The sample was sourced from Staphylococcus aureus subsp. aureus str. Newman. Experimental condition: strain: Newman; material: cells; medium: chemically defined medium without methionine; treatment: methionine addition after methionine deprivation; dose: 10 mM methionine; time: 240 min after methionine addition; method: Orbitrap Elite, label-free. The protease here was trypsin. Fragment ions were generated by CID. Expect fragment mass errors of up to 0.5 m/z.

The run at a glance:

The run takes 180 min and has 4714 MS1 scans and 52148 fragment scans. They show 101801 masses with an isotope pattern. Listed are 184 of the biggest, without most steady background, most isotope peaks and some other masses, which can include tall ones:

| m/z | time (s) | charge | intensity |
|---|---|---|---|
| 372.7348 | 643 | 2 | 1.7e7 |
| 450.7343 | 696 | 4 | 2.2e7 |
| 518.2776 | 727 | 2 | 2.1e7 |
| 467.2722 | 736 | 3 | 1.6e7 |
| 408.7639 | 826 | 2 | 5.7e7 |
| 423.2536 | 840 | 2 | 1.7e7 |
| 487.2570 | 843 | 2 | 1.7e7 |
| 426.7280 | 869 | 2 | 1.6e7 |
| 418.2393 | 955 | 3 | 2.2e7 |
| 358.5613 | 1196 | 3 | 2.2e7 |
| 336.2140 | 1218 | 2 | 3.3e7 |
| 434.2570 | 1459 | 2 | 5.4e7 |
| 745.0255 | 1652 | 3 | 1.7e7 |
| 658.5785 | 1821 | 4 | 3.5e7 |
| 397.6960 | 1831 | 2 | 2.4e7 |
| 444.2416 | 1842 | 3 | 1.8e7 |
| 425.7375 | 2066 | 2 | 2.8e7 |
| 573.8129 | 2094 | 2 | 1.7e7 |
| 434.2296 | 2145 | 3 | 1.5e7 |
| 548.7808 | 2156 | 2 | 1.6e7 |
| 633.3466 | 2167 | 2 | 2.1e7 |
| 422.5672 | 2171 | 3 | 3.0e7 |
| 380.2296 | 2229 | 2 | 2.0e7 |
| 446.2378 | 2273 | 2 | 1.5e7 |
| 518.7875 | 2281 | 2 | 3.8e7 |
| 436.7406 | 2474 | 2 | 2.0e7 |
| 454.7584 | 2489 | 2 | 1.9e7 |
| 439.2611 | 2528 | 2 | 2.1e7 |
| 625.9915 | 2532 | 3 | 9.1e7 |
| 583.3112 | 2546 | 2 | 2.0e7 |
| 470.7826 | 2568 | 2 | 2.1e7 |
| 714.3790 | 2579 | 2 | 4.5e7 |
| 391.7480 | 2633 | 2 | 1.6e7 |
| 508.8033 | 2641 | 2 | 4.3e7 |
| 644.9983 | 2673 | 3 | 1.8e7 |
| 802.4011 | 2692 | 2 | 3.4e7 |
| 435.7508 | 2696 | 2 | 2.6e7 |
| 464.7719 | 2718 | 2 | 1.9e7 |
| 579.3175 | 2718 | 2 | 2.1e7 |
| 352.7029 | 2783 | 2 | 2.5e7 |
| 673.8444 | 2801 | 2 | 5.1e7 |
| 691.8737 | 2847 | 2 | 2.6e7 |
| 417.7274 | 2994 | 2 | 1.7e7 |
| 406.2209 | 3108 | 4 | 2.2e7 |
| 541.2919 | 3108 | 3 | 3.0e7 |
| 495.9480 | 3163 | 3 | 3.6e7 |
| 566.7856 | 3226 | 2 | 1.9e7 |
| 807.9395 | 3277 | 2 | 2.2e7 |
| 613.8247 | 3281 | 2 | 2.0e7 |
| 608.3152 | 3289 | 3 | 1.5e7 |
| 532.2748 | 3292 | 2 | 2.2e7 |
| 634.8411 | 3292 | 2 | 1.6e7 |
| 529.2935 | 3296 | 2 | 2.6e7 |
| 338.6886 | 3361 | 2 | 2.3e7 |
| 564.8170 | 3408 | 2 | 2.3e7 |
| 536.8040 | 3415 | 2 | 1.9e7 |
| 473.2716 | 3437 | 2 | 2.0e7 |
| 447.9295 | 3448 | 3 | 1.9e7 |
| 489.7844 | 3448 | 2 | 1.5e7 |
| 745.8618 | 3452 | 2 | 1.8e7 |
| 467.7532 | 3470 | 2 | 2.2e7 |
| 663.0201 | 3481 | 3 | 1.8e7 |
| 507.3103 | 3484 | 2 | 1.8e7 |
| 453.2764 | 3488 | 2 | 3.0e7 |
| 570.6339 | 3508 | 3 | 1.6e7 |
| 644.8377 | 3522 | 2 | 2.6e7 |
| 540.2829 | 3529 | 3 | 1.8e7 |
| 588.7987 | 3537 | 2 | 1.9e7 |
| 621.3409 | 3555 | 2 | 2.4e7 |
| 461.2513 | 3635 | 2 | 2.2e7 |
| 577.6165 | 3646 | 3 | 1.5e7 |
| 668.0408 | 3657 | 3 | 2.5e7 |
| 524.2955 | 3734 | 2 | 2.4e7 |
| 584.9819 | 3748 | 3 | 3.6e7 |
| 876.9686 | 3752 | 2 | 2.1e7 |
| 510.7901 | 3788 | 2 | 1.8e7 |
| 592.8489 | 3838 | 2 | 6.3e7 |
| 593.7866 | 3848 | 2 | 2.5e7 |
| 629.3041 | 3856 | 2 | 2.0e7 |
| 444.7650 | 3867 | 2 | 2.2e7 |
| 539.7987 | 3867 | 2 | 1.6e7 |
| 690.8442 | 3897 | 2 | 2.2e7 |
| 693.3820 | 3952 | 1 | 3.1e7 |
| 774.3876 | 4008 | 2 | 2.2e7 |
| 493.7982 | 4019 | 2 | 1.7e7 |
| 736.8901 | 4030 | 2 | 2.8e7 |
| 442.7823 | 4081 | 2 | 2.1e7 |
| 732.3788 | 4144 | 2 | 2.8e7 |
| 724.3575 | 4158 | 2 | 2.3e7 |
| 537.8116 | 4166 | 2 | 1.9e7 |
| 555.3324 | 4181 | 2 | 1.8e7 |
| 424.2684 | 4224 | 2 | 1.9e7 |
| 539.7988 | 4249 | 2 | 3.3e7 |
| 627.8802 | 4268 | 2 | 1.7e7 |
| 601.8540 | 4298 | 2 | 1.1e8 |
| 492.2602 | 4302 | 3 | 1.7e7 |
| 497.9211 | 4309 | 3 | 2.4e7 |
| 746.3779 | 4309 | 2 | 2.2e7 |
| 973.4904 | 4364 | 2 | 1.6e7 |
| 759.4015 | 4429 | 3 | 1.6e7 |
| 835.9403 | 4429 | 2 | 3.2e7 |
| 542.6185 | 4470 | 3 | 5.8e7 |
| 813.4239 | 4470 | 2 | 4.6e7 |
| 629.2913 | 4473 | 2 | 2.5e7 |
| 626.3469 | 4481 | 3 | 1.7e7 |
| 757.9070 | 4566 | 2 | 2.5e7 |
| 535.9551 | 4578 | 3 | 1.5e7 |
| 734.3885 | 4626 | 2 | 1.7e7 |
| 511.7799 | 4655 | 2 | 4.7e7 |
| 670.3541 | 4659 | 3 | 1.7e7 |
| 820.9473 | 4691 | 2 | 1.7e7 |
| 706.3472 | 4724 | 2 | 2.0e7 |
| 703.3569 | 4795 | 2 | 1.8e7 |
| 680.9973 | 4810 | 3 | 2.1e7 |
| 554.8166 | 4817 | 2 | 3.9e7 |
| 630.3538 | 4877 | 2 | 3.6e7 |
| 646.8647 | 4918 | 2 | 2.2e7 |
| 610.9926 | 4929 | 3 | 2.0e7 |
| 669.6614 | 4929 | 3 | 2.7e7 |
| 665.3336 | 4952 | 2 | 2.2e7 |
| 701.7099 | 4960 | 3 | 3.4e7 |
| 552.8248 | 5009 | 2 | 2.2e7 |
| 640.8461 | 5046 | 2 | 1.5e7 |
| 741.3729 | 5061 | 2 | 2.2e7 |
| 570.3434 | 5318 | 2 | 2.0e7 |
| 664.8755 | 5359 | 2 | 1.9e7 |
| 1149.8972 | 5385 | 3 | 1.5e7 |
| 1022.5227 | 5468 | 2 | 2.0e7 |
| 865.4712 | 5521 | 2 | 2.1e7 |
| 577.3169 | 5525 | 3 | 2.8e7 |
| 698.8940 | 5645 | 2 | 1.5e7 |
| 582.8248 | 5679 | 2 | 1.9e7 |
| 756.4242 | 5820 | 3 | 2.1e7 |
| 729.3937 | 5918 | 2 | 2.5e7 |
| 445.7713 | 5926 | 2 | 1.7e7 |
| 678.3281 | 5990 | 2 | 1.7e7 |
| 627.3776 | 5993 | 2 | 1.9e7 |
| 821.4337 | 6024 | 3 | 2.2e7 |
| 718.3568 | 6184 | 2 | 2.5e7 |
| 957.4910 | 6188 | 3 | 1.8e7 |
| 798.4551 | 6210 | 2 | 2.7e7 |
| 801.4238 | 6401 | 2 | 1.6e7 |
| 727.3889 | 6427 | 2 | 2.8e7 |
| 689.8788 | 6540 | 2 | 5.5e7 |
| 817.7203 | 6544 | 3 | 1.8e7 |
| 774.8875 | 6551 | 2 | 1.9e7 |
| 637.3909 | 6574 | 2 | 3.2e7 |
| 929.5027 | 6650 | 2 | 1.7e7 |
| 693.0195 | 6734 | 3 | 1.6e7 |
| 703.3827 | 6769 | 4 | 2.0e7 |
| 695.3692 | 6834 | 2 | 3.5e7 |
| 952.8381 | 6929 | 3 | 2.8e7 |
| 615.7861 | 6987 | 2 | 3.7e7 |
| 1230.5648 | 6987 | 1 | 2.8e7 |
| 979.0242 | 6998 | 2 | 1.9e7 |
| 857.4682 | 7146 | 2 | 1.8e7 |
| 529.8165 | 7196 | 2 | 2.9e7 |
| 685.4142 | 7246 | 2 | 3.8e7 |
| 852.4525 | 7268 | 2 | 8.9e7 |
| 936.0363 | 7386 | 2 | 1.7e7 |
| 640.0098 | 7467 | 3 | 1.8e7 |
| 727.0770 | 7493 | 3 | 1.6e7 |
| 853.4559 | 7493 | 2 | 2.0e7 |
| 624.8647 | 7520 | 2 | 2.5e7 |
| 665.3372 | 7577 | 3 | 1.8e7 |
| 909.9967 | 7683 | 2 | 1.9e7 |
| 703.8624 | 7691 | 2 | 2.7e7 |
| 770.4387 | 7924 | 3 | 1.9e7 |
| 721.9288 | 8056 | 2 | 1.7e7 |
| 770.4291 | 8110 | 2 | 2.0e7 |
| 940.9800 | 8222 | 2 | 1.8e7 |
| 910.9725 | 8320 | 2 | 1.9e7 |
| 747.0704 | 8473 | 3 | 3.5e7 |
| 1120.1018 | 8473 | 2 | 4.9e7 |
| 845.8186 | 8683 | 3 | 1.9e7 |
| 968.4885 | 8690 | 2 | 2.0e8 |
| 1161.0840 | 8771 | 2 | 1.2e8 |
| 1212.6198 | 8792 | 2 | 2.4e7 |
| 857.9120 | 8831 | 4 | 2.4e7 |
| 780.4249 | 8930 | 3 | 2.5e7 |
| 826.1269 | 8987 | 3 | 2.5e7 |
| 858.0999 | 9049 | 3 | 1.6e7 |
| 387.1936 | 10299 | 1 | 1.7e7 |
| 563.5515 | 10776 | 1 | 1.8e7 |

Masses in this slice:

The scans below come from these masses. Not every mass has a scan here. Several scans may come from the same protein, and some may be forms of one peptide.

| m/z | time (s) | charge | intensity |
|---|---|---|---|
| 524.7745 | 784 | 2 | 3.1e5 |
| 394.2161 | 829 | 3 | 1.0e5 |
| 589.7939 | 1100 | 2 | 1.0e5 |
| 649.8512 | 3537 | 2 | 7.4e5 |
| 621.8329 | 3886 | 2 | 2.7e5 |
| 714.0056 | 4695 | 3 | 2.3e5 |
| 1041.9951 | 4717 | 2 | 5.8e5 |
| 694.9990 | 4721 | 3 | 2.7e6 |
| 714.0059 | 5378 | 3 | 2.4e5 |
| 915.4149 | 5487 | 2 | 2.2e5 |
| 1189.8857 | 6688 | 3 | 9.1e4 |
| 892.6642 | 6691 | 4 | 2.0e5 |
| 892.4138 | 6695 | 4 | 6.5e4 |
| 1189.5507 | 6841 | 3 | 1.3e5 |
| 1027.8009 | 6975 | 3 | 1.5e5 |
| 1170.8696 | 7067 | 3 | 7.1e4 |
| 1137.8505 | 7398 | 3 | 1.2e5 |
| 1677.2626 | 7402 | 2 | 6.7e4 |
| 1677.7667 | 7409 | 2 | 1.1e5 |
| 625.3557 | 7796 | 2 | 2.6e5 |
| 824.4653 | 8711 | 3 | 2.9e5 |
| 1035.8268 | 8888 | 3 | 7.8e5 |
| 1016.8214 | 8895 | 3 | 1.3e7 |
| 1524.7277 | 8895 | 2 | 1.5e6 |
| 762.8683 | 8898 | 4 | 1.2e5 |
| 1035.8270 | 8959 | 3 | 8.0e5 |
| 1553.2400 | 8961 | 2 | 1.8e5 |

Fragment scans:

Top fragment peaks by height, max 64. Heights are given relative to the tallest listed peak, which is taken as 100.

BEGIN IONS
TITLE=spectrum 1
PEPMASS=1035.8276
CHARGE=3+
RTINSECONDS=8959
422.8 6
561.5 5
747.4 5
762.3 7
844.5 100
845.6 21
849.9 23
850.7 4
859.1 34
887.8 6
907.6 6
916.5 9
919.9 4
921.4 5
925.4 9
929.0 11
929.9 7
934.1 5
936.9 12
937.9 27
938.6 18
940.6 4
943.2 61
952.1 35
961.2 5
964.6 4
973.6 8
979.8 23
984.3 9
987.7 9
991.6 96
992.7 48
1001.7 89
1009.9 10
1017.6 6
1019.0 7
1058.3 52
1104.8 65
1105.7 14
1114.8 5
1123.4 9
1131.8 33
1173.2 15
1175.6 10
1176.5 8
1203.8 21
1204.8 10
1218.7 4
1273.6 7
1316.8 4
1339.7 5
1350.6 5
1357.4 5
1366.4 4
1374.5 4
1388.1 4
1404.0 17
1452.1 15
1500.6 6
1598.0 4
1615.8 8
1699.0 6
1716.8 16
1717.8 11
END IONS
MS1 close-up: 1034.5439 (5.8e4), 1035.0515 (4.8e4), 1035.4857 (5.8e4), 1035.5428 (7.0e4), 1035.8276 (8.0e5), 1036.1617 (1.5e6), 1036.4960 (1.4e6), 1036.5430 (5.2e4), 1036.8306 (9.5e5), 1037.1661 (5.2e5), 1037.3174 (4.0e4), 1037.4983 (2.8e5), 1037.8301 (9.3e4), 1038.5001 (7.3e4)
Fragment annotation: 561.5 = y(6), 747.4 = y(7), 844.5 = y(8), 422.8 = y(8)^2+, 991.6 = y(9), 1104.8 = y(10), 1203.8 = y(11), 1404.0 = y(24)^2+, 762.3 = b(6), 925.4 = b(7), 1175.6 = b(9), 1500.6 = b(12), 1615.8 = b(13), 1716.8 = b(14), 859.1 = b(14)^2+, 952.1 = b(15)^2+, 1001.7 = b(16)^2+, 1058.3 = b(17)^2+, 1131.8 = b(18)^2+, 1452.1 = b(24)^2+, 973.6 = y(9)-18, 849.9 = b(14)-18^2+, 943.2 = b(15)-18^2+, 845.6 = y(8) isotope, 992.7 = y(9) isotope, 1105.7 = y(10) isotope, 1176.5 = b(9) isotope, 1204.8 = y(11) isotope, 1717.8 = b(14) isotope
Sequences that fit:
  (cam)-IEESDMYLHPDLDTWVIFPWTAGQGK, 0.45
  IE(cam)ESDMYLHPDLDTWVIFPWTAGQGK, 0.10
  IEESDM(cam)YLHPDLDTWVIFPWTAGQGK, 0.05
  something unlisted, 0.40
The fragments leave the site open.

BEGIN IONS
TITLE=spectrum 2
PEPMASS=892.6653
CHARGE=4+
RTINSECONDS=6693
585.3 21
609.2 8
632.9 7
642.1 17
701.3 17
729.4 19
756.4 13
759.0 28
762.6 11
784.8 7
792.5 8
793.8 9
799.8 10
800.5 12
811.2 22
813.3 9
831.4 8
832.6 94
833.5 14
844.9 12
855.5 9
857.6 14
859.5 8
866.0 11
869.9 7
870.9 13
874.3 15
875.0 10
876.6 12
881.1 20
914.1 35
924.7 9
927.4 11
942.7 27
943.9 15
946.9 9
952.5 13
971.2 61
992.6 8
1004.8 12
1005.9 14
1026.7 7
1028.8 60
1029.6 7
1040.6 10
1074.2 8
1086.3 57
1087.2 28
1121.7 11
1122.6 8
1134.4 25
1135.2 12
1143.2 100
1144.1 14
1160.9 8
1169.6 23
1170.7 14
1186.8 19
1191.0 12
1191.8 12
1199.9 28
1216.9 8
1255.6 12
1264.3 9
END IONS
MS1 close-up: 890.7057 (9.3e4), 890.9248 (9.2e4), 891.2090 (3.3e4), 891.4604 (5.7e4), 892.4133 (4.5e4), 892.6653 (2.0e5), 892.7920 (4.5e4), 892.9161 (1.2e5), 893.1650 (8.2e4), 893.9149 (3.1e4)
Fragment annotation: 609.2 = y(10)^2+, 759.0 = y(13)^2+, 832.6 = y(14)^2+, 914.1 = y(15)^2+, 942.7 = y(16)^2+, 971.2 = y(17)^2+, 1028.8 = y(18)^2+, 1086.3 = y(19)^2+, 1143.2 = y(20)^2+, 1199.9 = y(21)^2+, 1264.3 = y(22)^2+, 1026.7 = b(18)^2+
Sequences that fit:
  LDEK(cm)GEPTLELNDDGGYFDLAPTDLGENC(cam)RR, 0.35
  something unlisted, 0.65

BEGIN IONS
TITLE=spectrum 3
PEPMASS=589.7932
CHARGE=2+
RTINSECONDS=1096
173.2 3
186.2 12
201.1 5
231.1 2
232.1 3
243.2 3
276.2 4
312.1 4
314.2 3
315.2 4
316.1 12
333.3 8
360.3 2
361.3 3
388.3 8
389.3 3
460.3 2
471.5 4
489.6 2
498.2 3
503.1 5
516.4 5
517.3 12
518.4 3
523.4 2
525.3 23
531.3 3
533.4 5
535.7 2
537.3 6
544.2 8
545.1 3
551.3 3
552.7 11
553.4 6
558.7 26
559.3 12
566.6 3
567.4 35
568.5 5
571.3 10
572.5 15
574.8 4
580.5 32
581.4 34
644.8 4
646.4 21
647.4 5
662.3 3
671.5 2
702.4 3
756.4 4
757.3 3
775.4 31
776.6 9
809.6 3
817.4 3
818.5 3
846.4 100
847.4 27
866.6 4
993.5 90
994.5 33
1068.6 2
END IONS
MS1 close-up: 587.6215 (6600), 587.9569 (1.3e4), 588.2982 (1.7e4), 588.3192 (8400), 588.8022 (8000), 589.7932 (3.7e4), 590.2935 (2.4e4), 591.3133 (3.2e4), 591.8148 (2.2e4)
Fragment annotation: 388.3 = y(3), 517.3 = y(4), 646.4 = y(5), 775.4 = y(6), 846.4 = y(7), 993.5 = y(8), 186.2 = b(1), 333.3 = b(2), 533.4 = b(4), 662.3 = b(5), 315.2 = b(2)-18, 316.1 = b(2)-17, 580.5 = parent-18^2+, 518.4 = y(4) isotope, 647.4 = y(5) isotope, 776.6 = y(6) isotope, 847.4 = y(7) isotope, 994.5 = y(8) isotope
Sequences that fit:
  (cam)-KFAEEENVR, 0.55
  K(cam)FAEEENVR, 0.35
The fragments leave the site open.

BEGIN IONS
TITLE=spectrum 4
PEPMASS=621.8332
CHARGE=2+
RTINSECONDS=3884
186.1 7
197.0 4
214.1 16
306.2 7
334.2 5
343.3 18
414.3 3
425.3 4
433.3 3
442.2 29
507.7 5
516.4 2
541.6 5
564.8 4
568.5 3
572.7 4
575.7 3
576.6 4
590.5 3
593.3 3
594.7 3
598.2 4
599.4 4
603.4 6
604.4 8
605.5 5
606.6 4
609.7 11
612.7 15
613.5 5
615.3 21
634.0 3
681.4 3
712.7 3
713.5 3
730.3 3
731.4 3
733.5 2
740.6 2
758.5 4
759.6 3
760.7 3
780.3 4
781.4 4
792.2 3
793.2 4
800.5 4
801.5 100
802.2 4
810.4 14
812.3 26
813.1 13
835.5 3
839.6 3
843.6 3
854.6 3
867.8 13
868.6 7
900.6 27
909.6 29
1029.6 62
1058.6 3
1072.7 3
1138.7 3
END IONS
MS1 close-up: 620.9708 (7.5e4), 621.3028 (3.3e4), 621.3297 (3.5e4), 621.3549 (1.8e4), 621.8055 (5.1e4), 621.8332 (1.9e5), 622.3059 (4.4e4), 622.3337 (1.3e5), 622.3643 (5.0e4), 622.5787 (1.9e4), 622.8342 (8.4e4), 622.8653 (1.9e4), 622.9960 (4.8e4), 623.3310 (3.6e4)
Fragment annotation: 801.5 = y(7), 900.6 = y(8), 1029.6 = y(9), 214.1 = b(2), 343.3 = b(3), 442.2 = b(4), 854.6 = b(8), 197.0 = b(2)-17, 425.3 = b(4)-17, 186.1 = a(2), 414.3 = a(4), 612.7 = parent-18^2+
Sequences that fit:
  NVEVPVSQ(deam)LEK, 0.90

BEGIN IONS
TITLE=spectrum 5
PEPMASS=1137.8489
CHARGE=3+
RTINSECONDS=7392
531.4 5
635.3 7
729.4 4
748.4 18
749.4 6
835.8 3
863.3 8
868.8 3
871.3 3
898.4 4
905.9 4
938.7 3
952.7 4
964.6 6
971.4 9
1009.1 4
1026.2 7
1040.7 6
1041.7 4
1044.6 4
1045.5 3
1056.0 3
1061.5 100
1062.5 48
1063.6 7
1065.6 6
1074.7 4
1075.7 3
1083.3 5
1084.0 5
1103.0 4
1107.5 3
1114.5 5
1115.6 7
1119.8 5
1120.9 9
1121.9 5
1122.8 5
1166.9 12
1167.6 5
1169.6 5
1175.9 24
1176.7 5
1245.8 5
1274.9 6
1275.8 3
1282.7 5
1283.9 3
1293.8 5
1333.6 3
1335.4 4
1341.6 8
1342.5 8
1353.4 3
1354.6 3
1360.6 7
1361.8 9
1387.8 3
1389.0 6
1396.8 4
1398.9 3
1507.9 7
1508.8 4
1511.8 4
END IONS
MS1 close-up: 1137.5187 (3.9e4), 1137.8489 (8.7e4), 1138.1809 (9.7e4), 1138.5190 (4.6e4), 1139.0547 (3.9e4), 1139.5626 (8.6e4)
Fragment annotation: 635.3 = y(5), 748.4 = y(6), 863.3 = y(7), 1061.5 = y(9), 1245.8 = y(11), 1360.6 = y(12), 1341.6 = y(24)^2+, 1084.0 = b(19)^2+, 1175.9 = b(21)^2+, 1114.5 = y(10)-18, 1342.5 = y(12)-18, 1166.9 = b(21)-18^2+, 749.4 = y(6) isotope, 1062.5 = y(9) isotope
Sequences that fit:
  LDEK(cm)GEPTLELNDDGGYFDLAPTDLGENC(cam)R, 0.35
  something unlisted, 0.65

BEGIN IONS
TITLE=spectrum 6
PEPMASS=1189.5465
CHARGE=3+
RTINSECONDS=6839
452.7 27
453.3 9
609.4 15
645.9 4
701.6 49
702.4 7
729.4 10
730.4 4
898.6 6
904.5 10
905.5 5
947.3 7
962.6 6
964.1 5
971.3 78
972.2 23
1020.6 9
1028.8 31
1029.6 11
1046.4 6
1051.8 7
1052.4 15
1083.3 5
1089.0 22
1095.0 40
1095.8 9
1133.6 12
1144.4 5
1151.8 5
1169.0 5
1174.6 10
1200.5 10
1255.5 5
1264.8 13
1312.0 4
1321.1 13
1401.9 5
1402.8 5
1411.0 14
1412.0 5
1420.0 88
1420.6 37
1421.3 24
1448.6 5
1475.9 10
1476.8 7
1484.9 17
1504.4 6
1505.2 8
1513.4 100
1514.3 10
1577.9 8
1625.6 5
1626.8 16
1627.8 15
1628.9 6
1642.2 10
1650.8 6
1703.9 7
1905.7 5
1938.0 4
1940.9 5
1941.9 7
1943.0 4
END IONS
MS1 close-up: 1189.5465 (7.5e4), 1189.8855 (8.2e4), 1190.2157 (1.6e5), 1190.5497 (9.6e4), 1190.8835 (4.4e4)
Fragment annotation: 904.5 = y(7), 452.7 = y(7)^2+, 609.4 = y(10)^2+, 1401.9 = y(12), 701.6 = y(12)^2+, 1940.9 = y(17), 971.3 = y(17)^2+, 1028.8 = y(18)^2+, 1321.1 = y(23)^2+, 1420.0 = y(25)^2+, 1051.8 = y(28)^3+, 1095.0 = y(29)^3+, 729.4 = b(6), 1626.8 = b(14), 1083.3 = b(19)^2+, 1200.5 = y(10)-17, 1411.0 = y(25)-18^2+ or y(25)-17^2+, 730.4 = b(6) isotope, 905.5 = y(7) isotope, 1402.8 = y(12) isotope, 1627.8 = b(14) isotope, 1941.9 = y(17) isotope
Sequences that fit:
  (cam)-LDEKGEPTLELNDDGGYFDLAPTDLGENC(cam)RR, 0.20
  LDEK(cam)GEPTLELNDDGGYFDLAPTDLGENC(cam)RR, 0.05
  something unlisted, 0.75
The fragments leave the site open.

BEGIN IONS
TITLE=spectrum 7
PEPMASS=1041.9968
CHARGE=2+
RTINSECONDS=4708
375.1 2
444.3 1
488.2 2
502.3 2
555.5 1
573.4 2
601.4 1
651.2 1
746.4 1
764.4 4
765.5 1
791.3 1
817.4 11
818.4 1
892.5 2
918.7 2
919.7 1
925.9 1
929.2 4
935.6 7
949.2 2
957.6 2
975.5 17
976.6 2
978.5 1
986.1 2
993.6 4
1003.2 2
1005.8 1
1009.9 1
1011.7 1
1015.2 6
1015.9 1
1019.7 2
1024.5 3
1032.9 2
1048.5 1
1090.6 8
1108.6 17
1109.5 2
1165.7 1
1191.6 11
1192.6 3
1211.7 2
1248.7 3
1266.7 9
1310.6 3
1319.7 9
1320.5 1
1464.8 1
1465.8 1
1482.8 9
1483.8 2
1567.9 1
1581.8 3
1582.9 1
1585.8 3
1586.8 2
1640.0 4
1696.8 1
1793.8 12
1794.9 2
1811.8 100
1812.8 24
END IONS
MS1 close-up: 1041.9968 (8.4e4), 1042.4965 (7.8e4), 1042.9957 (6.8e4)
Fragment annotation: 444.3 = y(4), 817.4 = y(7), 975.5 = y(9), 488.2 = y(9)^2+, 1191.6 = y(11), 1319.7 = y(12), 1482.8 = y(13), 1581.8 = y(14), 929.2 = y(16)^2+, 764.4 = b(6), 993.6 = b(8), 1108.6 = b(9), 1266.7 = b(11), 1640.0 = b(14), 1811.8 = b(16), 1248.7 = b(11)-18, 1793.8 = b(16)-18, 765.5 = b(6) isotope, 818.4 = y(7) isotope, 1109.5 = b(9) isotope, 1192.6 = y(11) isotope, 1320.5 = y(12) isotope, 1483.8 = y(13) isotope, 1582.9 = y(14) isotope, 1812.8 = b(16) isotope
Sequences that fit:
  LIC(cam)DVYKTDGTPFEGDPR, 0.99

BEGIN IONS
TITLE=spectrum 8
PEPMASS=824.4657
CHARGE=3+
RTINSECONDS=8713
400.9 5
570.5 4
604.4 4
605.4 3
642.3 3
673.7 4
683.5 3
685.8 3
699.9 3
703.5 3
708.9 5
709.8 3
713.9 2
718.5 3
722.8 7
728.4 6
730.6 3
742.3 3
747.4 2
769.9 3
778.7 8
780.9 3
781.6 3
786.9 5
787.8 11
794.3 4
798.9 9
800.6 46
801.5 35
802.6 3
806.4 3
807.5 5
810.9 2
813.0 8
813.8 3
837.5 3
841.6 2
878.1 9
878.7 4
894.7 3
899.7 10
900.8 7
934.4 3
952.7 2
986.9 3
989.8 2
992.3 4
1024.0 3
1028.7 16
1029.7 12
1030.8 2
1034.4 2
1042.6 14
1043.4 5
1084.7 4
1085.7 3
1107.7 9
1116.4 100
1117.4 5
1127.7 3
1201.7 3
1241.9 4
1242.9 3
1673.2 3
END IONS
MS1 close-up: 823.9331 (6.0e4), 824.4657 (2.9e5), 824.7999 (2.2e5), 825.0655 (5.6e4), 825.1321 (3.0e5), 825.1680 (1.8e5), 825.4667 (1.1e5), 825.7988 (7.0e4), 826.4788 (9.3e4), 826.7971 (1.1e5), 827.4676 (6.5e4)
Fragment annotation: 604.4 = y(5), 703.5 = y(6), 800.6 = y(7), 400.9 = y(7)^2+, 899.7 = y(8), 1028.7 = y(9), 1127.7 = y(10), 1241.9 = y(11), 718.5 = b(6), 989.8 = b(9), 722.8 = b(13)^2+, 813.0 = y(15)-17^2+, 1084.7 = b(10)-18, 900.8 = y(8) isotope, 1029.7 = y(9) isotope, 1242.9 = y(11) isotope
Sequences that fit:
  LQFTDILGTIKNVEVPVSQLEK, 0.99

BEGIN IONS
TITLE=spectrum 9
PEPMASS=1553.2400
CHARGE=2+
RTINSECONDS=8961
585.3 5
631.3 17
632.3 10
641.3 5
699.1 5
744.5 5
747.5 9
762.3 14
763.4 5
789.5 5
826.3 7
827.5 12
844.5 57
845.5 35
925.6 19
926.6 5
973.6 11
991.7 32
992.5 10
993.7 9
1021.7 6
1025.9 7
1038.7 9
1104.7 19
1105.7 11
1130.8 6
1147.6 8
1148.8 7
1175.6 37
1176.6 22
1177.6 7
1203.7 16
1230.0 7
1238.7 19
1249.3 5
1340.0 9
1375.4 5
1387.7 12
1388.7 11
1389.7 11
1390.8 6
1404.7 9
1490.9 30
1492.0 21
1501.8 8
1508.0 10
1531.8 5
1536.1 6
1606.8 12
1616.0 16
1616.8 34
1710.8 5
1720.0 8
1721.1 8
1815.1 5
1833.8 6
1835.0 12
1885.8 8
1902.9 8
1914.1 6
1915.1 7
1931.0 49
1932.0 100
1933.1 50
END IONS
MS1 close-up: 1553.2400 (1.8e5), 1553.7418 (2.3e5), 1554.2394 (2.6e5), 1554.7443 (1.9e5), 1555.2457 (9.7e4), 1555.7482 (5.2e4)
Fragment annotation: 747.5 = y(7), 844.5 = y(8), 991.7 = y(9), 1104.7 = y(10), 1203.7 = y(11), 1389.7 = y(12), 1490.9 = y(13), 1931.0 = y(17), 631.3 = b(5), 762.3 = b(6), 925.6 = b(7), 1175.6 = b(9), 1387.7 = b(11), 1902.9 = b(15), 827.5 = y(8)-17, 973.6 = y(9)-18, 1914.1 = y(17)-17, 744.5 = b(6)-18, 1147.6 = a(9), 763.4 = b(6) isotope, 845.5 = y(8) isotope, 926.6 = b(7) isotope, 992.5 = y(9) isotope, 1105.7 = y(10) isotope, 1176.6 = b(9) isotope, 1388.7 = b(11) isotope, 1390.8 = y(12) isotope, 1492.0 = y(13) isotope, 1915.1 = y(17)-17 isotope
Sequences that fit:
  (cam)-IEESDMYLHPDLDTWVIFPWTAGQGK, 0.70
  something unlisted, 0.30

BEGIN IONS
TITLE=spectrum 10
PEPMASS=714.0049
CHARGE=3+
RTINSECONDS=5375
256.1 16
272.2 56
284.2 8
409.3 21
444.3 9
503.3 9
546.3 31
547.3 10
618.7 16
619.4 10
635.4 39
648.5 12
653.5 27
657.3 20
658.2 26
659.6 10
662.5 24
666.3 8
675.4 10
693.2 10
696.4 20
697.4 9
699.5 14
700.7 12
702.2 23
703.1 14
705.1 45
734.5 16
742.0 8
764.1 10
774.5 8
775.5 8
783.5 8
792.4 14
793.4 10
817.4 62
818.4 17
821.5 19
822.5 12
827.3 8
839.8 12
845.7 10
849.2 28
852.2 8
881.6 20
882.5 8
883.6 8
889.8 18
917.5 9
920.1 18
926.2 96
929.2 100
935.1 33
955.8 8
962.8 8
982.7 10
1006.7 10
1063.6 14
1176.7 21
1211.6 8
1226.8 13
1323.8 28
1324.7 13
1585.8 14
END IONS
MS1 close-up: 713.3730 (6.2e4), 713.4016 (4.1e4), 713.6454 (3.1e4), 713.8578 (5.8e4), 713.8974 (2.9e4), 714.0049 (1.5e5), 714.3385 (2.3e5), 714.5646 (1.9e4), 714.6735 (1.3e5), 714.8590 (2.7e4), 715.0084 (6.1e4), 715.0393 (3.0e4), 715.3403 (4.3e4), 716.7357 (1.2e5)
Fragment annotation: 272.2 = y(2), 817.4 = y(7), 409.3 = y(7)^2+, 742.0 = y(13)^2+, 929.2 = y(16)^2+, 284.2 = b(2), 658.2 = b(5), 821.5 = b(6), 1323.8 = b(11), 662.5 = b(11)^2+, 935.1 = b(16)^2+, 920.1 = y(16)-18^2+, 653.5 = b(11)-18^2+, 926.2 = b(16)-18^2+, 444.3 = y(4) or b(3), 849.2 = y(15)^2+ or b(14)^2+, 818.4 = y(7) isotope, 822.5 = b(6) isotope, 1324.7 = b(11) isotope
Sequences that fit:
  (cam)-LIC(cam)DVYKTDGTPFEGDPR, 0.35
  something unlisted, 0.65

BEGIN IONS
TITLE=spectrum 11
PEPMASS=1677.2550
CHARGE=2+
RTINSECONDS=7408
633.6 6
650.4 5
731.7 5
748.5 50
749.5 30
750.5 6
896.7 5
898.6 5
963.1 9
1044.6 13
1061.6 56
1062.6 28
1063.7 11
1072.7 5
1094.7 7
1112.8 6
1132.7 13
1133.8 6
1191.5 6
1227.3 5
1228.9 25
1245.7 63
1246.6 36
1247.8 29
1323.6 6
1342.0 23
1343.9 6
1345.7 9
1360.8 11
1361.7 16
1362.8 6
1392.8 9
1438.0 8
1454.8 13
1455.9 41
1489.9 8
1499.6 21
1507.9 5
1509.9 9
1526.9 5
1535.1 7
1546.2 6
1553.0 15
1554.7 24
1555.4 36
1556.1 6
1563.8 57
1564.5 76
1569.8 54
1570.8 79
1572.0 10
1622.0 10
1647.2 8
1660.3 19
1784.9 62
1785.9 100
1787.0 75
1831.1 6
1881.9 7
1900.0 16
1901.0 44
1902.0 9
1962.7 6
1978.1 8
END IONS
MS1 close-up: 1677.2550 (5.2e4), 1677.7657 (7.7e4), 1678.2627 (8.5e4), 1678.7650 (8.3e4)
Fragment annotation: 748.5 = y(6), 1061.6 = y(9), 1132.7 = y(10), 1245.7 = y(11), 1360.8 = y(12), 1507.9 = y(13), 1784.9 = y(16), 1900.0 = y(17), 1342.0 = y(24)^2+, 1454.8 = b(13), 1569.8 = b(14), 1044.6 = y(9)-17, 1881.9 = y(17)-18, 1094.7 = b(10)-18, 1553.0 = b(14)-17, 749.5 = y(6) isotope, 1062.6 = y(9) isotope, 1133.8 = y(10) isotope, 1246.6 = y(11) isotope
Sequences that fit:
  LDEKGEPTLELNDDGGYFDLAPTDLGENC(cam)R, 0.90

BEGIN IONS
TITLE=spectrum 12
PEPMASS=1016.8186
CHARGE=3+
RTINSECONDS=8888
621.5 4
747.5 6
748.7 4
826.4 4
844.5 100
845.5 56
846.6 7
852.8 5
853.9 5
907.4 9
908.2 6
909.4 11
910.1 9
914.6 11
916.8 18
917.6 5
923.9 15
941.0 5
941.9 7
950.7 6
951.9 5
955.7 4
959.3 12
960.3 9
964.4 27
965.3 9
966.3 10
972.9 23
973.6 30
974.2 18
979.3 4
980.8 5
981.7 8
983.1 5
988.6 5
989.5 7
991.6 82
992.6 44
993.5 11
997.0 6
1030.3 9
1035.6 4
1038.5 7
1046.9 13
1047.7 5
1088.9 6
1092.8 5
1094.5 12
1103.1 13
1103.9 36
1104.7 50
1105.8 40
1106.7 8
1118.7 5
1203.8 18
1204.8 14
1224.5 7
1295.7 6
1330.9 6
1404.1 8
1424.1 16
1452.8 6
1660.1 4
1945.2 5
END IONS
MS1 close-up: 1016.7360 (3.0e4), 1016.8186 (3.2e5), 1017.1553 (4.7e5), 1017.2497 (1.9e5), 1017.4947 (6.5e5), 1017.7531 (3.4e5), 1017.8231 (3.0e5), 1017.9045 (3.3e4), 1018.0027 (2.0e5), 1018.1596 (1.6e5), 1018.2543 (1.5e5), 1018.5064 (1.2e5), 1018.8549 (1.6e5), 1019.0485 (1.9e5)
Fragment annotation: 747.5 = y(7), 844.5 = y(8), 991.6 = y(9), 1104.7 = y(10), 1203.8 = y(11), 966.3 = y(17)^2+, 1404.1 = y(24)^2+, 979.3 = y(25)^3+, 981.7 = b(8), 1118.7 = b(9), 923.9 = b(15)^2+, 1945.2 = b(16), 972.9 = b(16)^2+, 1103.1 = b(18)^2+, 826.4 = y(8)-18, 914.6 = b(15)-18^2+, 845.5 = y(8) isotope, 992.6 = y(9) isotope, 1105.8 = y(10) isotope, 1204.8 = y(11) isotope
Sequences that fit:
  IEESDMYLHPDLDTWVIFPWTAGQGK, 0.90

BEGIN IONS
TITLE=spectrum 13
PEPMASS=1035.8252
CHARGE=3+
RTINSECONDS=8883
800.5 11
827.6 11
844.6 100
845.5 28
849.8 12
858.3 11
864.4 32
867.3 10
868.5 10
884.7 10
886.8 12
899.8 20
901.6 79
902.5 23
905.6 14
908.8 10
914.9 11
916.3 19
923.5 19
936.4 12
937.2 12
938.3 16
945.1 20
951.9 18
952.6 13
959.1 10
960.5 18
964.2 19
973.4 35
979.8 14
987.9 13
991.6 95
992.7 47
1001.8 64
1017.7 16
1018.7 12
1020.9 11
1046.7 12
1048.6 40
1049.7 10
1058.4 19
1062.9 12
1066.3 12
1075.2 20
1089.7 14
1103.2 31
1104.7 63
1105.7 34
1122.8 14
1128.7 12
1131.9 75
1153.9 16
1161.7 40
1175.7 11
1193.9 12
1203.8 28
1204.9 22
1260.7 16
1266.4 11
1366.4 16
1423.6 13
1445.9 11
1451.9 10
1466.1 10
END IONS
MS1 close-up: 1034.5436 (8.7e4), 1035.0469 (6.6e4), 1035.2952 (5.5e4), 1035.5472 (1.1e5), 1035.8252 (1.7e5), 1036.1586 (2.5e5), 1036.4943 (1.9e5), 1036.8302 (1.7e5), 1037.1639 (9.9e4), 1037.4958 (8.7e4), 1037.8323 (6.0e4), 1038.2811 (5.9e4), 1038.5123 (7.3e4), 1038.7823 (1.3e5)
Fragment annotation: 844.6 = y(8), 991.6 = y(9), 1104.7 = y(10), 1203.8 = y(11), 1175.7 = b(9), 1001.8 = b(16)^2+, 1058.4 = b(17)^2+, 1131.9 = b(18)^2+, 1451.9 = b(24)^2+, 845.5 = y(8) isotope, 992.7 = y(9) isotope, 1105.7 = y(10) isotope, 1204.9 = y(11) isotope
Sequences that fit:
  IEESDMYLH(cam)PDLDTWVIFPWTAGQGK, 0.25
  something unlisted, 0.75

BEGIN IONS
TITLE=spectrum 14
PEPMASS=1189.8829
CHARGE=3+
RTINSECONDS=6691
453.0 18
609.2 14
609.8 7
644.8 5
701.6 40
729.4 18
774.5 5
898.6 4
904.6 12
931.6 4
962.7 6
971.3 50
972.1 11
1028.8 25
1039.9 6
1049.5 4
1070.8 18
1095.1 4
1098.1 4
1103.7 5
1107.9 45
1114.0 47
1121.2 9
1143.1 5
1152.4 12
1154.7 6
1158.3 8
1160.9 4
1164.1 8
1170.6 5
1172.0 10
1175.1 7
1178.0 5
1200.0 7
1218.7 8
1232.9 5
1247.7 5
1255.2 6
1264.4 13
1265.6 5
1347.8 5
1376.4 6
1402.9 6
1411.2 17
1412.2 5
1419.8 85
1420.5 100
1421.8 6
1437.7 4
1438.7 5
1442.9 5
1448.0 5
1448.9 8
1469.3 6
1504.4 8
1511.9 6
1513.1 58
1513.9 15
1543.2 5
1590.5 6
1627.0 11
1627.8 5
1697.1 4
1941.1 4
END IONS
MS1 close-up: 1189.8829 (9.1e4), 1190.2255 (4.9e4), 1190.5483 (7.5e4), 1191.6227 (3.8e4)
Fragment annotation: 904.6 = y(7), 453.0 = y(7)^2+, 609.2 = y(10)^2+, 644.8 = y(11)^2+, 701.6 = y(12)^2+, 971.3 = y(17)^2+, 1028.8 = y(18)^2+, 1143.1 = y(20)^2+, 1264.4 = y(22)^2+, 1419.8 = y(25)^2+, 1513.1 = y(27)^2+, 1070.8 = y(28)^3+, 1114.0 = y(29)^3+, 1170.6 = b(10), 1697.1 = b(30)^2+, 1255.2 = y(22)-18^2+, 1107.9 = y(29)-18^3+, 1152.4 = b(10)-18 or y(30)^3+
Sequences that fit:
  LDEK(cm)GEPTLELNDDGGYFDLAPTDLGENC(cam)RR, 0.35
  something unlisted, 0.65

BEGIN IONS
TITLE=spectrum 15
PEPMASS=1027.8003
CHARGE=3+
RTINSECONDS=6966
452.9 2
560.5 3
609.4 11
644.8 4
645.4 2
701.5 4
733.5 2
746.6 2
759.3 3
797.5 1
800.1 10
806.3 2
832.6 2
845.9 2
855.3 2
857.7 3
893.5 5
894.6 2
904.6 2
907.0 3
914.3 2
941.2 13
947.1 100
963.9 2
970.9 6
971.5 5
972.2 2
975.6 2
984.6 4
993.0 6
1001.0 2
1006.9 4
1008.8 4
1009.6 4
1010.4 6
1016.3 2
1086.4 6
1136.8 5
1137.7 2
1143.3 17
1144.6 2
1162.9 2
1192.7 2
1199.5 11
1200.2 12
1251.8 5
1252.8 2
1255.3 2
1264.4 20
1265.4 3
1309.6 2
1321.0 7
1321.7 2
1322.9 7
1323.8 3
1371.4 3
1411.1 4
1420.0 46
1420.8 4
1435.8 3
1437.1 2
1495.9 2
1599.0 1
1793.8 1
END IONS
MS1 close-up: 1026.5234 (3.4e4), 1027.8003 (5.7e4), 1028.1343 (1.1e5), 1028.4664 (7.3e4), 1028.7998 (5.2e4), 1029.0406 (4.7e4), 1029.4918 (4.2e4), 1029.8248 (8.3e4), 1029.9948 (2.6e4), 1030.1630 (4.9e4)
Fragment annotation: 609.4 = y(10)^2+, 644.8 = y(11)^2+, 970.9 = y(17)^2+, 1143.3 = y(20)^2+, 800.1 = y(21)^3+, 1264.4 = y(22)^2+, 1371.4 = y(24)^2+, 1420.0 = y(25)^2+, 947.1 = y(25)^3+, 1793.8 = b(16), 893.5 = b(8)-18, 941.2 = y(25)-18^3+ or y(25)-17^3+, 1199.5 = y(21)^2+ or y(10)-18, 894.6 = b(8)-18 isotope
Sequences that fit:
  (cam)-GEPTLELNDDGGYFDLAPTDLGENC(cam)RR, 0.55
  GE(cam)PTLELNDDGGYFDLAPTDLGENC(cam)RR, 0.15
  something unlisted, 0.30
The fragments leave the site open.

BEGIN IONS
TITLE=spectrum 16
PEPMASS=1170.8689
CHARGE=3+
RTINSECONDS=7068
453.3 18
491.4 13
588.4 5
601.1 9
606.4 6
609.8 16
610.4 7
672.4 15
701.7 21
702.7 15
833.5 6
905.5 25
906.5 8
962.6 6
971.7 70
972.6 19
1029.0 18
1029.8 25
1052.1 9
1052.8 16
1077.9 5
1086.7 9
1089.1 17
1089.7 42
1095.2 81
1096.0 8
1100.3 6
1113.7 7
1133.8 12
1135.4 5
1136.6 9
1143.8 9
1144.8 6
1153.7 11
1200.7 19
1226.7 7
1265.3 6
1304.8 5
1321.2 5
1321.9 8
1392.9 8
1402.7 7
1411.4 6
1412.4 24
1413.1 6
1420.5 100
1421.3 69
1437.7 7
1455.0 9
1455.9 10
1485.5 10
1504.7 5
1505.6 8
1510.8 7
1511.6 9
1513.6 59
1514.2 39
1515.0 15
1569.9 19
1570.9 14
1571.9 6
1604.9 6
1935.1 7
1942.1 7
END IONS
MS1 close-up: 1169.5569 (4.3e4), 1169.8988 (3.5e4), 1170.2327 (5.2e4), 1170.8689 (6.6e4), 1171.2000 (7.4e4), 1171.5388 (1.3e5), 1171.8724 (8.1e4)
Relative to scan 11, the neutral mass is about 157.09 Da heavier. Recurring here: scan 11's b(13) and b(14). Shifted by that mass, divided by the ion's charge: scan 11's y(6) to 905.5 (y(7) here), y(11) to 1402.7 (y(12) here), y(16) to 1942.1 (y(17) here), y(24)^2+ to 1420.5 (y(25)^2+ here).
Fragment annotation: 491.4 = y(3), 606.4 = y(4), 905.5 = y(7), 453.3 = y(7)^2+, 1402.7 = y(12), 1942.1 = y(17), 971.7 = y(17)^2+, 1029.0 = y(18)^2+, 1086.7 = y(19)^2+, 1143.8 = y(20)^2+, 1321.2 = y(23)^2+, 1420.5 = y(25)^2+, 1513.6 = y(27)^2+, 1052.1 = y(28)^3+, 1095.2 = y(29)^3+, 672.4 = b(6), 1455.0 = b(13), 1569.9 = b(14), 1510.8 = b(28)^2+, 588.4 = y(4)-18, 962.6 = y(17)-18^2+, 1411.4 = y(25)-18^2+, 1437.7 = b(13)-17, 906.5 = y(7) isotope, 1455.9 = b(13) isotope, 1570.9 = b(14) isotope
Sequences that fit:
  LDEKGEPTLELNDDGGYFDLAPTDLGEN(deam)C(cam)RR, 0.90

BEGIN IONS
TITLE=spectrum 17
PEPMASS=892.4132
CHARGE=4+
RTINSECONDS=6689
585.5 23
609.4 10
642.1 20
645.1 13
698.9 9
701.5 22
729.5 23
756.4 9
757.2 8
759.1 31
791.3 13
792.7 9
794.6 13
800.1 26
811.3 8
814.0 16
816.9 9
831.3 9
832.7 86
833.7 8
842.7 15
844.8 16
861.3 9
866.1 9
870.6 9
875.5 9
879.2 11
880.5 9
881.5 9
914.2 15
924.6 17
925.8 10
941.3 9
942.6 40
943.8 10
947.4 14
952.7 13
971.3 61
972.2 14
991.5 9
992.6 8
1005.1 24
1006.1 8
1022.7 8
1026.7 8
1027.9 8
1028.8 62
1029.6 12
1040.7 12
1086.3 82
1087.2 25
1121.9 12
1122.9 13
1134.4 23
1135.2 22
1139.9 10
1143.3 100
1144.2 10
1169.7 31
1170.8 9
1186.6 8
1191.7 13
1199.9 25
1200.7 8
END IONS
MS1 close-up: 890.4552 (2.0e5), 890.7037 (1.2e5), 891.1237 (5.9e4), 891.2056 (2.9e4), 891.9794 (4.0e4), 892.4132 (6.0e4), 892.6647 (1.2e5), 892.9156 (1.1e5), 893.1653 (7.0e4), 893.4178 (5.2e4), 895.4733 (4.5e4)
Fragment annotation: 791.3 = y(6), 759.1 = y(13)^2+, 832.7 = y(14)^2+, 914.2 = y(15)^2+, 942.6 = y(16)^2+, 971.3 = y(17)^2+, 1028.8 = y(18)^2+, 1086.3 = y(19)^2+, 1143.3 = y(20)^2+, 1199.9 = y(21)^2+, 1169.7 = b(10), 585.5 = b(10)^2+, 698.9 = b(12)^2+, 814.0 = b(14)^2+, 842.7 = b(15)^2+, 952.7 = b(17)^2+, 1022.7 = b(9)-18, 1170.8 = b(10) isotope
Sequences that fit:
  (cam)-LDEKGEPTLELNDDGGYFDLAPTDLGENC(cam)RR, 0.30
  LDEK(cam)GEPTLELNDDGGYFDLAPTDLGENC(cam)RR, 0.20
  LD(cam)EKGEPTLELNDDGGYFDLAPTDLGENC(cam)RR, 0.10
  LDEKGE(cam)PTLELNDDGGYFDLAPTDLGENC(cam)RR, 0.10
  something unlisted, 0.30
The fragments leave the site open.

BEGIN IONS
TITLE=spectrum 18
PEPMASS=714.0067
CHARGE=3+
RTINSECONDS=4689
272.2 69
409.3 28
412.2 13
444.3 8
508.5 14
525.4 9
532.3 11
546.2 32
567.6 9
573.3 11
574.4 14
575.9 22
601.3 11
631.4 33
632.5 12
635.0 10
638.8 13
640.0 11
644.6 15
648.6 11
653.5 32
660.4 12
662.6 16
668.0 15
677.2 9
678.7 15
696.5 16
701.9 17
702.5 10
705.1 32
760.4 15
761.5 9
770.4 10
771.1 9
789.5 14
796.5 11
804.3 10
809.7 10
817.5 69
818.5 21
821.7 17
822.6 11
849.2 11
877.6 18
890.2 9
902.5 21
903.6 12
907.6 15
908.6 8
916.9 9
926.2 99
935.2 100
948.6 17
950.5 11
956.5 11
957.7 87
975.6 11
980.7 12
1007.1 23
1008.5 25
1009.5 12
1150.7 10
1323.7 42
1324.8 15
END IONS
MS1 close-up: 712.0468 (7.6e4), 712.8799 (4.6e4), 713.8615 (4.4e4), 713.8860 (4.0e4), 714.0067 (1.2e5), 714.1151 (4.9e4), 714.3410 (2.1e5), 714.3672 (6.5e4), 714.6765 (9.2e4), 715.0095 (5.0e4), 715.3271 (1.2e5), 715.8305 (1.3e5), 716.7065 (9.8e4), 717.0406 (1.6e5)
Fragment annotation: none
Sequences that fit: unassigned

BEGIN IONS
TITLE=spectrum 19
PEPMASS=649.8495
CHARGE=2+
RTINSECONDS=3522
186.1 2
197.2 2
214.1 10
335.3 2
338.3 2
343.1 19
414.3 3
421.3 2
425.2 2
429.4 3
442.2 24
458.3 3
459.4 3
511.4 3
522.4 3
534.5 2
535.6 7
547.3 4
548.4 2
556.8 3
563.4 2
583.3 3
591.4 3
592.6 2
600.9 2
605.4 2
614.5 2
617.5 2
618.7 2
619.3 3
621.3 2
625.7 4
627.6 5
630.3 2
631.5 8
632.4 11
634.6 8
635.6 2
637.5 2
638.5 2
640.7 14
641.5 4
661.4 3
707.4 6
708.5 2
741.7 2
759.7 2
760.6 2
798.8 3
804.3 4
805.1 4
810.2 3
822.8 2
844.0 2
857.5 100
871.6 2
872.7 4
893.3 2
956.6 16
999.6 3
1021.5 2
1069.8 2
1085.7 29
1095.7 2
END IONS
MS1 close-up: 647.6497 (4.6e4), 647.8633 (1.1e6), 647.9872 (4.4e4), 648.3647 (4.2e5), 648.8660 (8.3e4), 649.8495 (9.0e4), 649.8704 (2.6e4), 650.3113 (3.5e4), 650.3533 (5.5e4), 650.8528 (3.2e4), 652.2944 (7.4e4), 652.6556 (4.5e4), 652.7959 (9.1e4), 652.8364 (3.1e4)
Compared with scan 4, the neutral mass is about 56.03 Da heavier. Recurring here: scan 4's b(2), b(3) and b(4). Moved by the same mass: that scan's y(7) to 857.5, y(8) to 956.6, y(9) to 1085.7.
Fragment annotation: 661.4 = y(5), 760.6 = y(6), 857.5 = y(7), 956.6 = y(8), 1085.7 = y(9), 214.1 = b(2), 343.1 = b(3), 442.2 = b(4), 638.5 = b(6), 1095.7 = b(10), 197.2 = b(2)-17, 425.2 = b(4)-17, 621.3 = b(6)-17, 707.4 = b(7)-18, 414.3 = a(4), 640.7 = parent-18^2+
Sequences that fit:
  NVEVPVSQLEK(cam), 0.55
  NVEVPVSQLE(cam)K, 0.15
  something unlisted, 0.30
The fragments leave the site open.

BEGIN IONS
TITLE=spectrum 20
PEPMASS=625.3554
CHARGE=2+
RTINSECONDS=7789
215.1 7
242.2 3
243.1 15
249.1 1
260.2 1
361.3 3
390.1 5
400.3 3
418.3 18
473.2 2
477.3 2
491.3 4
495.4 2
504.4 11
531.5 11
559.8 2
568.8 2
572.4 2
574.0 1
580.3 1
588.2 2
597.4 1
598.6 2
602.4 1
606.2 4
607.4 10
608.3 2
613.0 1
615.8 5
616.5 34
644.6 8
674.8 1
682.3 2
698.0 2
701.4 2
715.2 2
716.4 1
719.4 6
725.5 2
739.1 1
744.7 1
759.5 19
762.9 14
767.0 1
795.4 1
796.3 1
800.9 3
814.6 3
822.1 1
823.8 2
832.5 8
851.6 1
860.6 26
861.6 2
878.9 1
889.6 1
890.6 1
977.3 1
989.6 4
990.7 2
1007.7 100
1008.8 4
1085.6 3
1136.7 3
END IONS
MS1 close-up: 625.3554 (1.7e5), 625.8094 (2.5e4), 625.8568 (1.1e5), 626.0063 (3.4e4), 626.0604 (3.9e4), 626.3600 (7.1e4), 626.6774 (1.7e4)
Fragment annotation: 361.3 = y(3), 418.3 = y(4), 531.5 = y(5), 644.6 = y(6), 759.5 = y(7), 860.6 = y(8), 1007.7 = y(9), 504.4 = y(9)^2+, 1136.7 = y(10), 568.8 = y(10)^2+, 243.1 = b(2), 390.1 = b(3), 491.3 = b(4), 606.2 = b(5), 719.4 = b(6), 832.5 = b(7), 242.2 = y(2)-18, 400.3 = y(4)-18, 989.6 = y(9)-18, 588.2 = b(5)-18, 814.6 = b(7)-18, 1085.6 = b(10)-18, 215.1 = a(2), 616.5 = parent-18^2+, 861.6 = y(8) isotope, 1008.8 = y(9) isotope
Sequences that fit:
  LQ(deam)FTDILGTIK, 0.99

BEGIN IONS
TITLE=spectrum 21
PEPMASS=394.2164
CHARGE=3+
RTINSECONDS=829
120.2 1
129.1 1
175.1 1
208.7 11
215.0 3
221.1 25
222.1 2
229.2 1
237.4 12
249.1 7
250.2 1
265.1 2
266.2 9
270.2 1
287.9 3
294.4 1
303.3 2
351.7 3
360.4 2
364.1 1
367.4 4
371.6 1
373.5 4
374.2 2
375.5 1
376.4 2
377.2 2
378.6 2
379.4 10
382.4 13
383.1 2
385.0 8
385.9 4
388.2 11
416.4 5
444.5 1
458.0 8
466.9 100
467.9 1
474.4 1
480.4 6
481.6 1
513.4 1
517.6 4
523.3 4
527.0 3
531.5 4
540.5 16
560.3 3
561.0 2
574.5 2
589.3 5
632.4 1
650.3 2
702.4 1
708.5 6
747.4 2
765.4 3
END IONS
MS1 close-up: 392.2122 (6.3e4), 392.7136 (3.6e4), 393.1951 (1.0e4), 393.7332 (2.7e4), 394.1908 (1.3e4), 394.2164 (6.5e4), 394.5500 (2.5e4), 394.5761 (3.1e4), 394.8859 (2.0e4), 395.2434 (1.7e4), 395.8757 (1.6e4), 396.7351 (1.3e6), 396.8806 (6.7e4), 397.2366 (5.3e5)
Fragment annotation: 208.7 = y(3)^2+, 266.2 = y(4)^2+, 466.9 = y(7)^2+, 540.5 = y(8)^2+, 249.1 = b(2), 650.3 = b(5), 765.4 = b(6), 458.0 = y(7)-18^2+, 221.1 = a(2), 388.2 = parent-18^3+
Sequences that fit:
  TFTK(cam)DDIRK, 0.50
  TFTKD(cam)DIRK, 0.20
  something unlisted, 0.30
The fragments leave the site open.

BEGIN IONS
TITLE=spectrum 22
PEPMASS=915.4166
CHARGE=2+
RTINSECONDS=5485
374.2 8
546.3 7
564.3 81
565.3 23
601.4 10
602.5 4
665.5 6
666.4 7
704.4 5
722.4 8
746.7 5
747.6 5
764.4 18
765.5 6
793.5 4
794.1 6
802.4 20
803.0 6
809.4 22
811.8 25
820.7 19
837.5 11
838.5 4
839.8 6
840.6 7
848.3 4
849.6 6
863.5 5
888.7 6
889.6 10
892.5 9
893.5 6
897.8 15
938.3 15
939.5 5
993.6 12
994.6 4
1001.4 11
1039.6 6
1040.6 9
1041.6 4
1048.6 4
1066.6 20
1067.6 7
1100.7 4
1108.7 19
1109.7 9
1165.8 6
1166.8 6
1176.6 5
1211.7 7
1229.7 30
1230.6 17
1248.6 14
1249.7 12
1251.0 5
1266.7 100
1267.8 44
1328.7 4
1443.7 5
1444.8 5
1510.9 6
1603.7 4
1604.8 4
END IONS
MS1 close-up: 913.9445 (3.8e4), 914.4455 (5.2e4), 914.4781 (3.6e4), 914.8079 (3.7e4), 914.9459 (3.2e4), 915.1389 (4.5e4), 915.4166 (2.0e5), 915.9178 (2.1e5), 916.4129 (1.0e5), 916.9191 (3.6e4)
Relative to scan 7, this peptide measures about 253.16 Da lighter. The peaks in common include that scan's b(6), b(8), b(9) and b(11). Moved by the same mass: that scan's y(7) to 564.3 (y(5) here), y(9) to 722.4 (y(7) here), y(11) to 938.3 (y(9) here), y(12) to 1066.6 (y(10) here), y(13) to 1229.7 (y(11) here).
Fragment annotation: 564.3 = y(5), 665.5 = y(6), 722.4 = y(7), 837.5 = y(8), 938.3 = y(9), 1066.6 = y(10), 1229.7 = y(11), 1328.7 = y(12), 1443.7 = y(13), 1603.7 = y(14), 802.4 = y(14)^2+, 601.4 = b(5), 764.4 = b(6), 892.5 = b(7), 993.6 = b(8), 1108.7 = b(9), 1165.8 = b(10), 1266.7 = b(11), 1510.9 = b(13), 820.7 = b(14)^2+, 546.3 = y(5)-18, 704.4 = y(7)-18, 1048.6 = y(10)-18, 1211.7 = y(11)-18, 1248.6 = b(11)-18, 565.3 = y(5) isotope, 602.5 = b(5) isotope, 765.5 = b(6) isotope, 838.5 = y(8) isotope, 893.5 = b(7) isotope, 939.5 = y(9) isotope, 994.6 = b(8) isotope, 1067.6 = y(10) isotope, 1109.7 = b(9) isotope, 1230.6 = y(11) isotope, 1267.8 = b(11) isotope, 1444.8 = y(13) isotope, 1604.8 = y(14) isotope
Sequences that fit:
  LIC(cam)DVYKTDGTPFEGD, 0.99

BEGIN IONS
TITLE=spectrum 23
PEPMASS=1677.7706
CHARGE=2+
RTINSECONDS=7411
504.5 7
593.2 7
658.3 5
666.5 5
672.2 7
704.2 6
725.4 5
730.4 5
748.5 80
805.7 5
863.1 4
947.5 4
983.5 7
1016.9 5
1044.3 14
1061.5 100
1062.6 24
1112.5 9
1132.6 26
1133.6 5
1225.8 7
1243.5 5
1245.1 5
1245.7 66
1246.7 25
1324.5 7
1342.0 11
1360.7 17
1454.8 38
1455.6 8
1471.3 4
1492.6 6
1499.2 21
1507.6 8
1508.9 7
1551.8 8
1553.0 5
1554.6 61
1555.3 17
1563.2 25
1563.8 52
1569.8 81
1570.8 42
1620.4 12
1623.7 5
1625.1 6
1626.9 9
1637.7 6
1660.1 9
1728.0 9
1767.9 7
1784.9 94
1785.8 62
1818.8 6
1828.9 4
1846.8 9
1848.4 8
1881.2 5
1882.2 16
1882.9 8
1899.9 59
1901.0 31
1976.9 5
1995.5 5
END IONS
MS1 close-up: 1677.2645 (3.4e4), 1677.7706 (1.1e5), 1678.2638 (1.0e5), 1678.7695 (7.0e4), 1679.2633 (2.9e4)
Fragment annotation: 748.5 = y(6), 1061.5 = y(9), 1132.6 = y(10), 1245.7 = y(11), 1360.7 = y(12), 1507.6 = y(13), 1728.0 = y(15), 1784.9 = y(16), 1899.9 = y(17), 1342.0 = y(24)^2+, 1563.2 = y(28)^2+, 983.5 = b(9), 1112.5 = b(10), 1225.8 = b(11), 1454.8 = b(13), 1569.8 = b(14), 1626.9 = b(15), 1846.8 = b(17), 730.4 = y(6)-18, 947.5 = y(8)-17, 1767.9 = y(16)-17, 1882.9 = y(17)-17, 1551.8 = b(14)-18, 1828.9 = b(17)-18, 1976.9 = b(18)-17, 1818.8 = a(17), 1062.6 = y(9) isotope, 1133.6 = y(10) isotope, 1246.7 = y(11) isotope, 1455.6 = b(13) isotope, 1570.8 = b(14) isotope, 1785.8 = y(16) isotope, 1901.0 = y(17) isotope
Sequences that fit:
  LDEKGEPTLELNDDGGYFDLAPTDLGENC(cam)R isolated at M+1, 0.99

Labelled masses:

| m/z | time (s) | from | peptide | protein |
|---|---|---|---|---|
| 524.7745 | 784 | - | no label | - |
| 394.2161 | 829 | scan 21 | TFTK(cam)DDIRK (only a guess) | glnA, if the peptide is right |
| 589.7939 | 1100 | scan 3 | (cam)-KFAEEENVR (site uncertain) | glnA |
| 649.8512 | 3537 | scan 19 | NVEVPVSQLEK(cam) (uncertain) | glnA, if the peptide is right |
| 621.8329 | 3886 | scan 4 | NVEVPVSQ(deam)LEK | glnA |
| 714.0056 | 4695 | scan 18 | no label | - |
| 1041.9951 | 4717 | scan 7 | LIC(cam)DVYKTDGTPFEGDPR | glnA |
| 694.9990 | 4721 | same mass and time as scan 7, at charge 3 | LIC(cam)DVYKTDGTPFEGDPR | glnA |
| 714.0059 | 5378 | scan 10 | (cam)-LIC(cam)DVYKTDGTPFEGDPR (only a guess) | glnA, if the peptide is right |
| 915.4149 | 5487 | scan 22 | LIC(cam)DVYKTDGTPFEGD | glnA |
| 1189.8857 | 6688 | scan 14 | LDEK(cm)GEPTLELNDDGGYFDLAPTDLGENC(cam)RR (only a guess) | glnA, if the peptide is right |
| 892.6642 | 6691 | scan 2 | LDEK(cm)GEPTLELNDDGGYFDLAPTDLGENC(cam)RR (only a guess) | glnA, if the peptide is right |
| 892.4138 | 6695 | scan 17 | (cam)-LDEKGEPTLELNDDGGYFDLAPTDLGENC(cam)RR (only a guess) | glnA, if the peptide is right |
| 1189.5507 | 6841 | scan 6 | (cam)-LDEKGEPTLELNDDGGYFDLAPTDLGENC(cam)RR (only a guess) | glnA, if the peptide is right |
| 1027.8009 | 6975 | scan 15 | (cam)-GEPTLELNDDGGYFDLAPTDLGENC(cam)RR (uncertain) | glnA, if the peptide is right |
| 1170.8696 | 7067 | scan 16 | LDEKGEPTLELNDDGGYFDLAPTDLGEN(deam)C(cam)RR | glnA |
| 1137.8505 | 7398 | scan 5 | LDEK(cm)GEPTLELNDDGGYFDLAPTDLGENC(cam)R (only a guess) | glnA, if the peptide is right |
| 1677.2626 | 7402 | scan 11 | LDEKGEPTLELNDDGGYFDLAPTDLGENC(cam)R | glnA |
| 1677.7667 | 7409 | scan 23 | LDEKGEPTLELNDDGGYFDLAPTDLGENC(cam)R isolated at M+1 | glnA |
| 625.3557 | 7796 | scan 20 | LQ(deam)FTDILGTIK | glnA |
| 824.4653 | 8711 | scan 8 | LQFTDILGTIKNVEVPVSQLEK | glnA |
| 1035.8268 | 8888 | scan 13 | IEESDMYLH(cam)PDLDTWVIFPWTAGQGK (only a guess) | glnA, if the peptide is right |
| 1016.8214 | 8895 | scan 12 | IEESDMYLHPDLDTWVIFPWTAGQGK | glnA |
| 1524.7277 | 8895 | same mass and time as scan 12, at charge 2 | IEESDMYLHPDLDTWVIFPWTAGQGK | glnA |
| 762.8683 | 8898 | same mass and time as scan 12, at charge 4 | IEESDMYLHPDLDTWVIFPWTAGQGK | glnA |
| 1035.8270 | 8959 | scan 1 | (cam)-IEESDMYLHPDLDTWVIFPWTAGQGK (only a guess) | glnA, if the peptide is right |
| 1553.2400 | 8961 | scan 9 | (cam)-IEESDMYLHPDLDTWVIFPWTAGQGK (uncertain) | glnA, if the peptide is right |

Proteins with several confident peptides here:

- Scans 3, 4, 7, 8, 11, 12, 16, 20, 22 and 23: 9 peptides of Glutamine synthetase (glnA, P0A040). These scans cover residues 13-21, 25-46, 65-90, 94-111 and 142-172 of its 446 residues. Scans 1, 2, 5, 6, 9, 10, 13, 14, 15, 17, 19 and 21 may belong here too.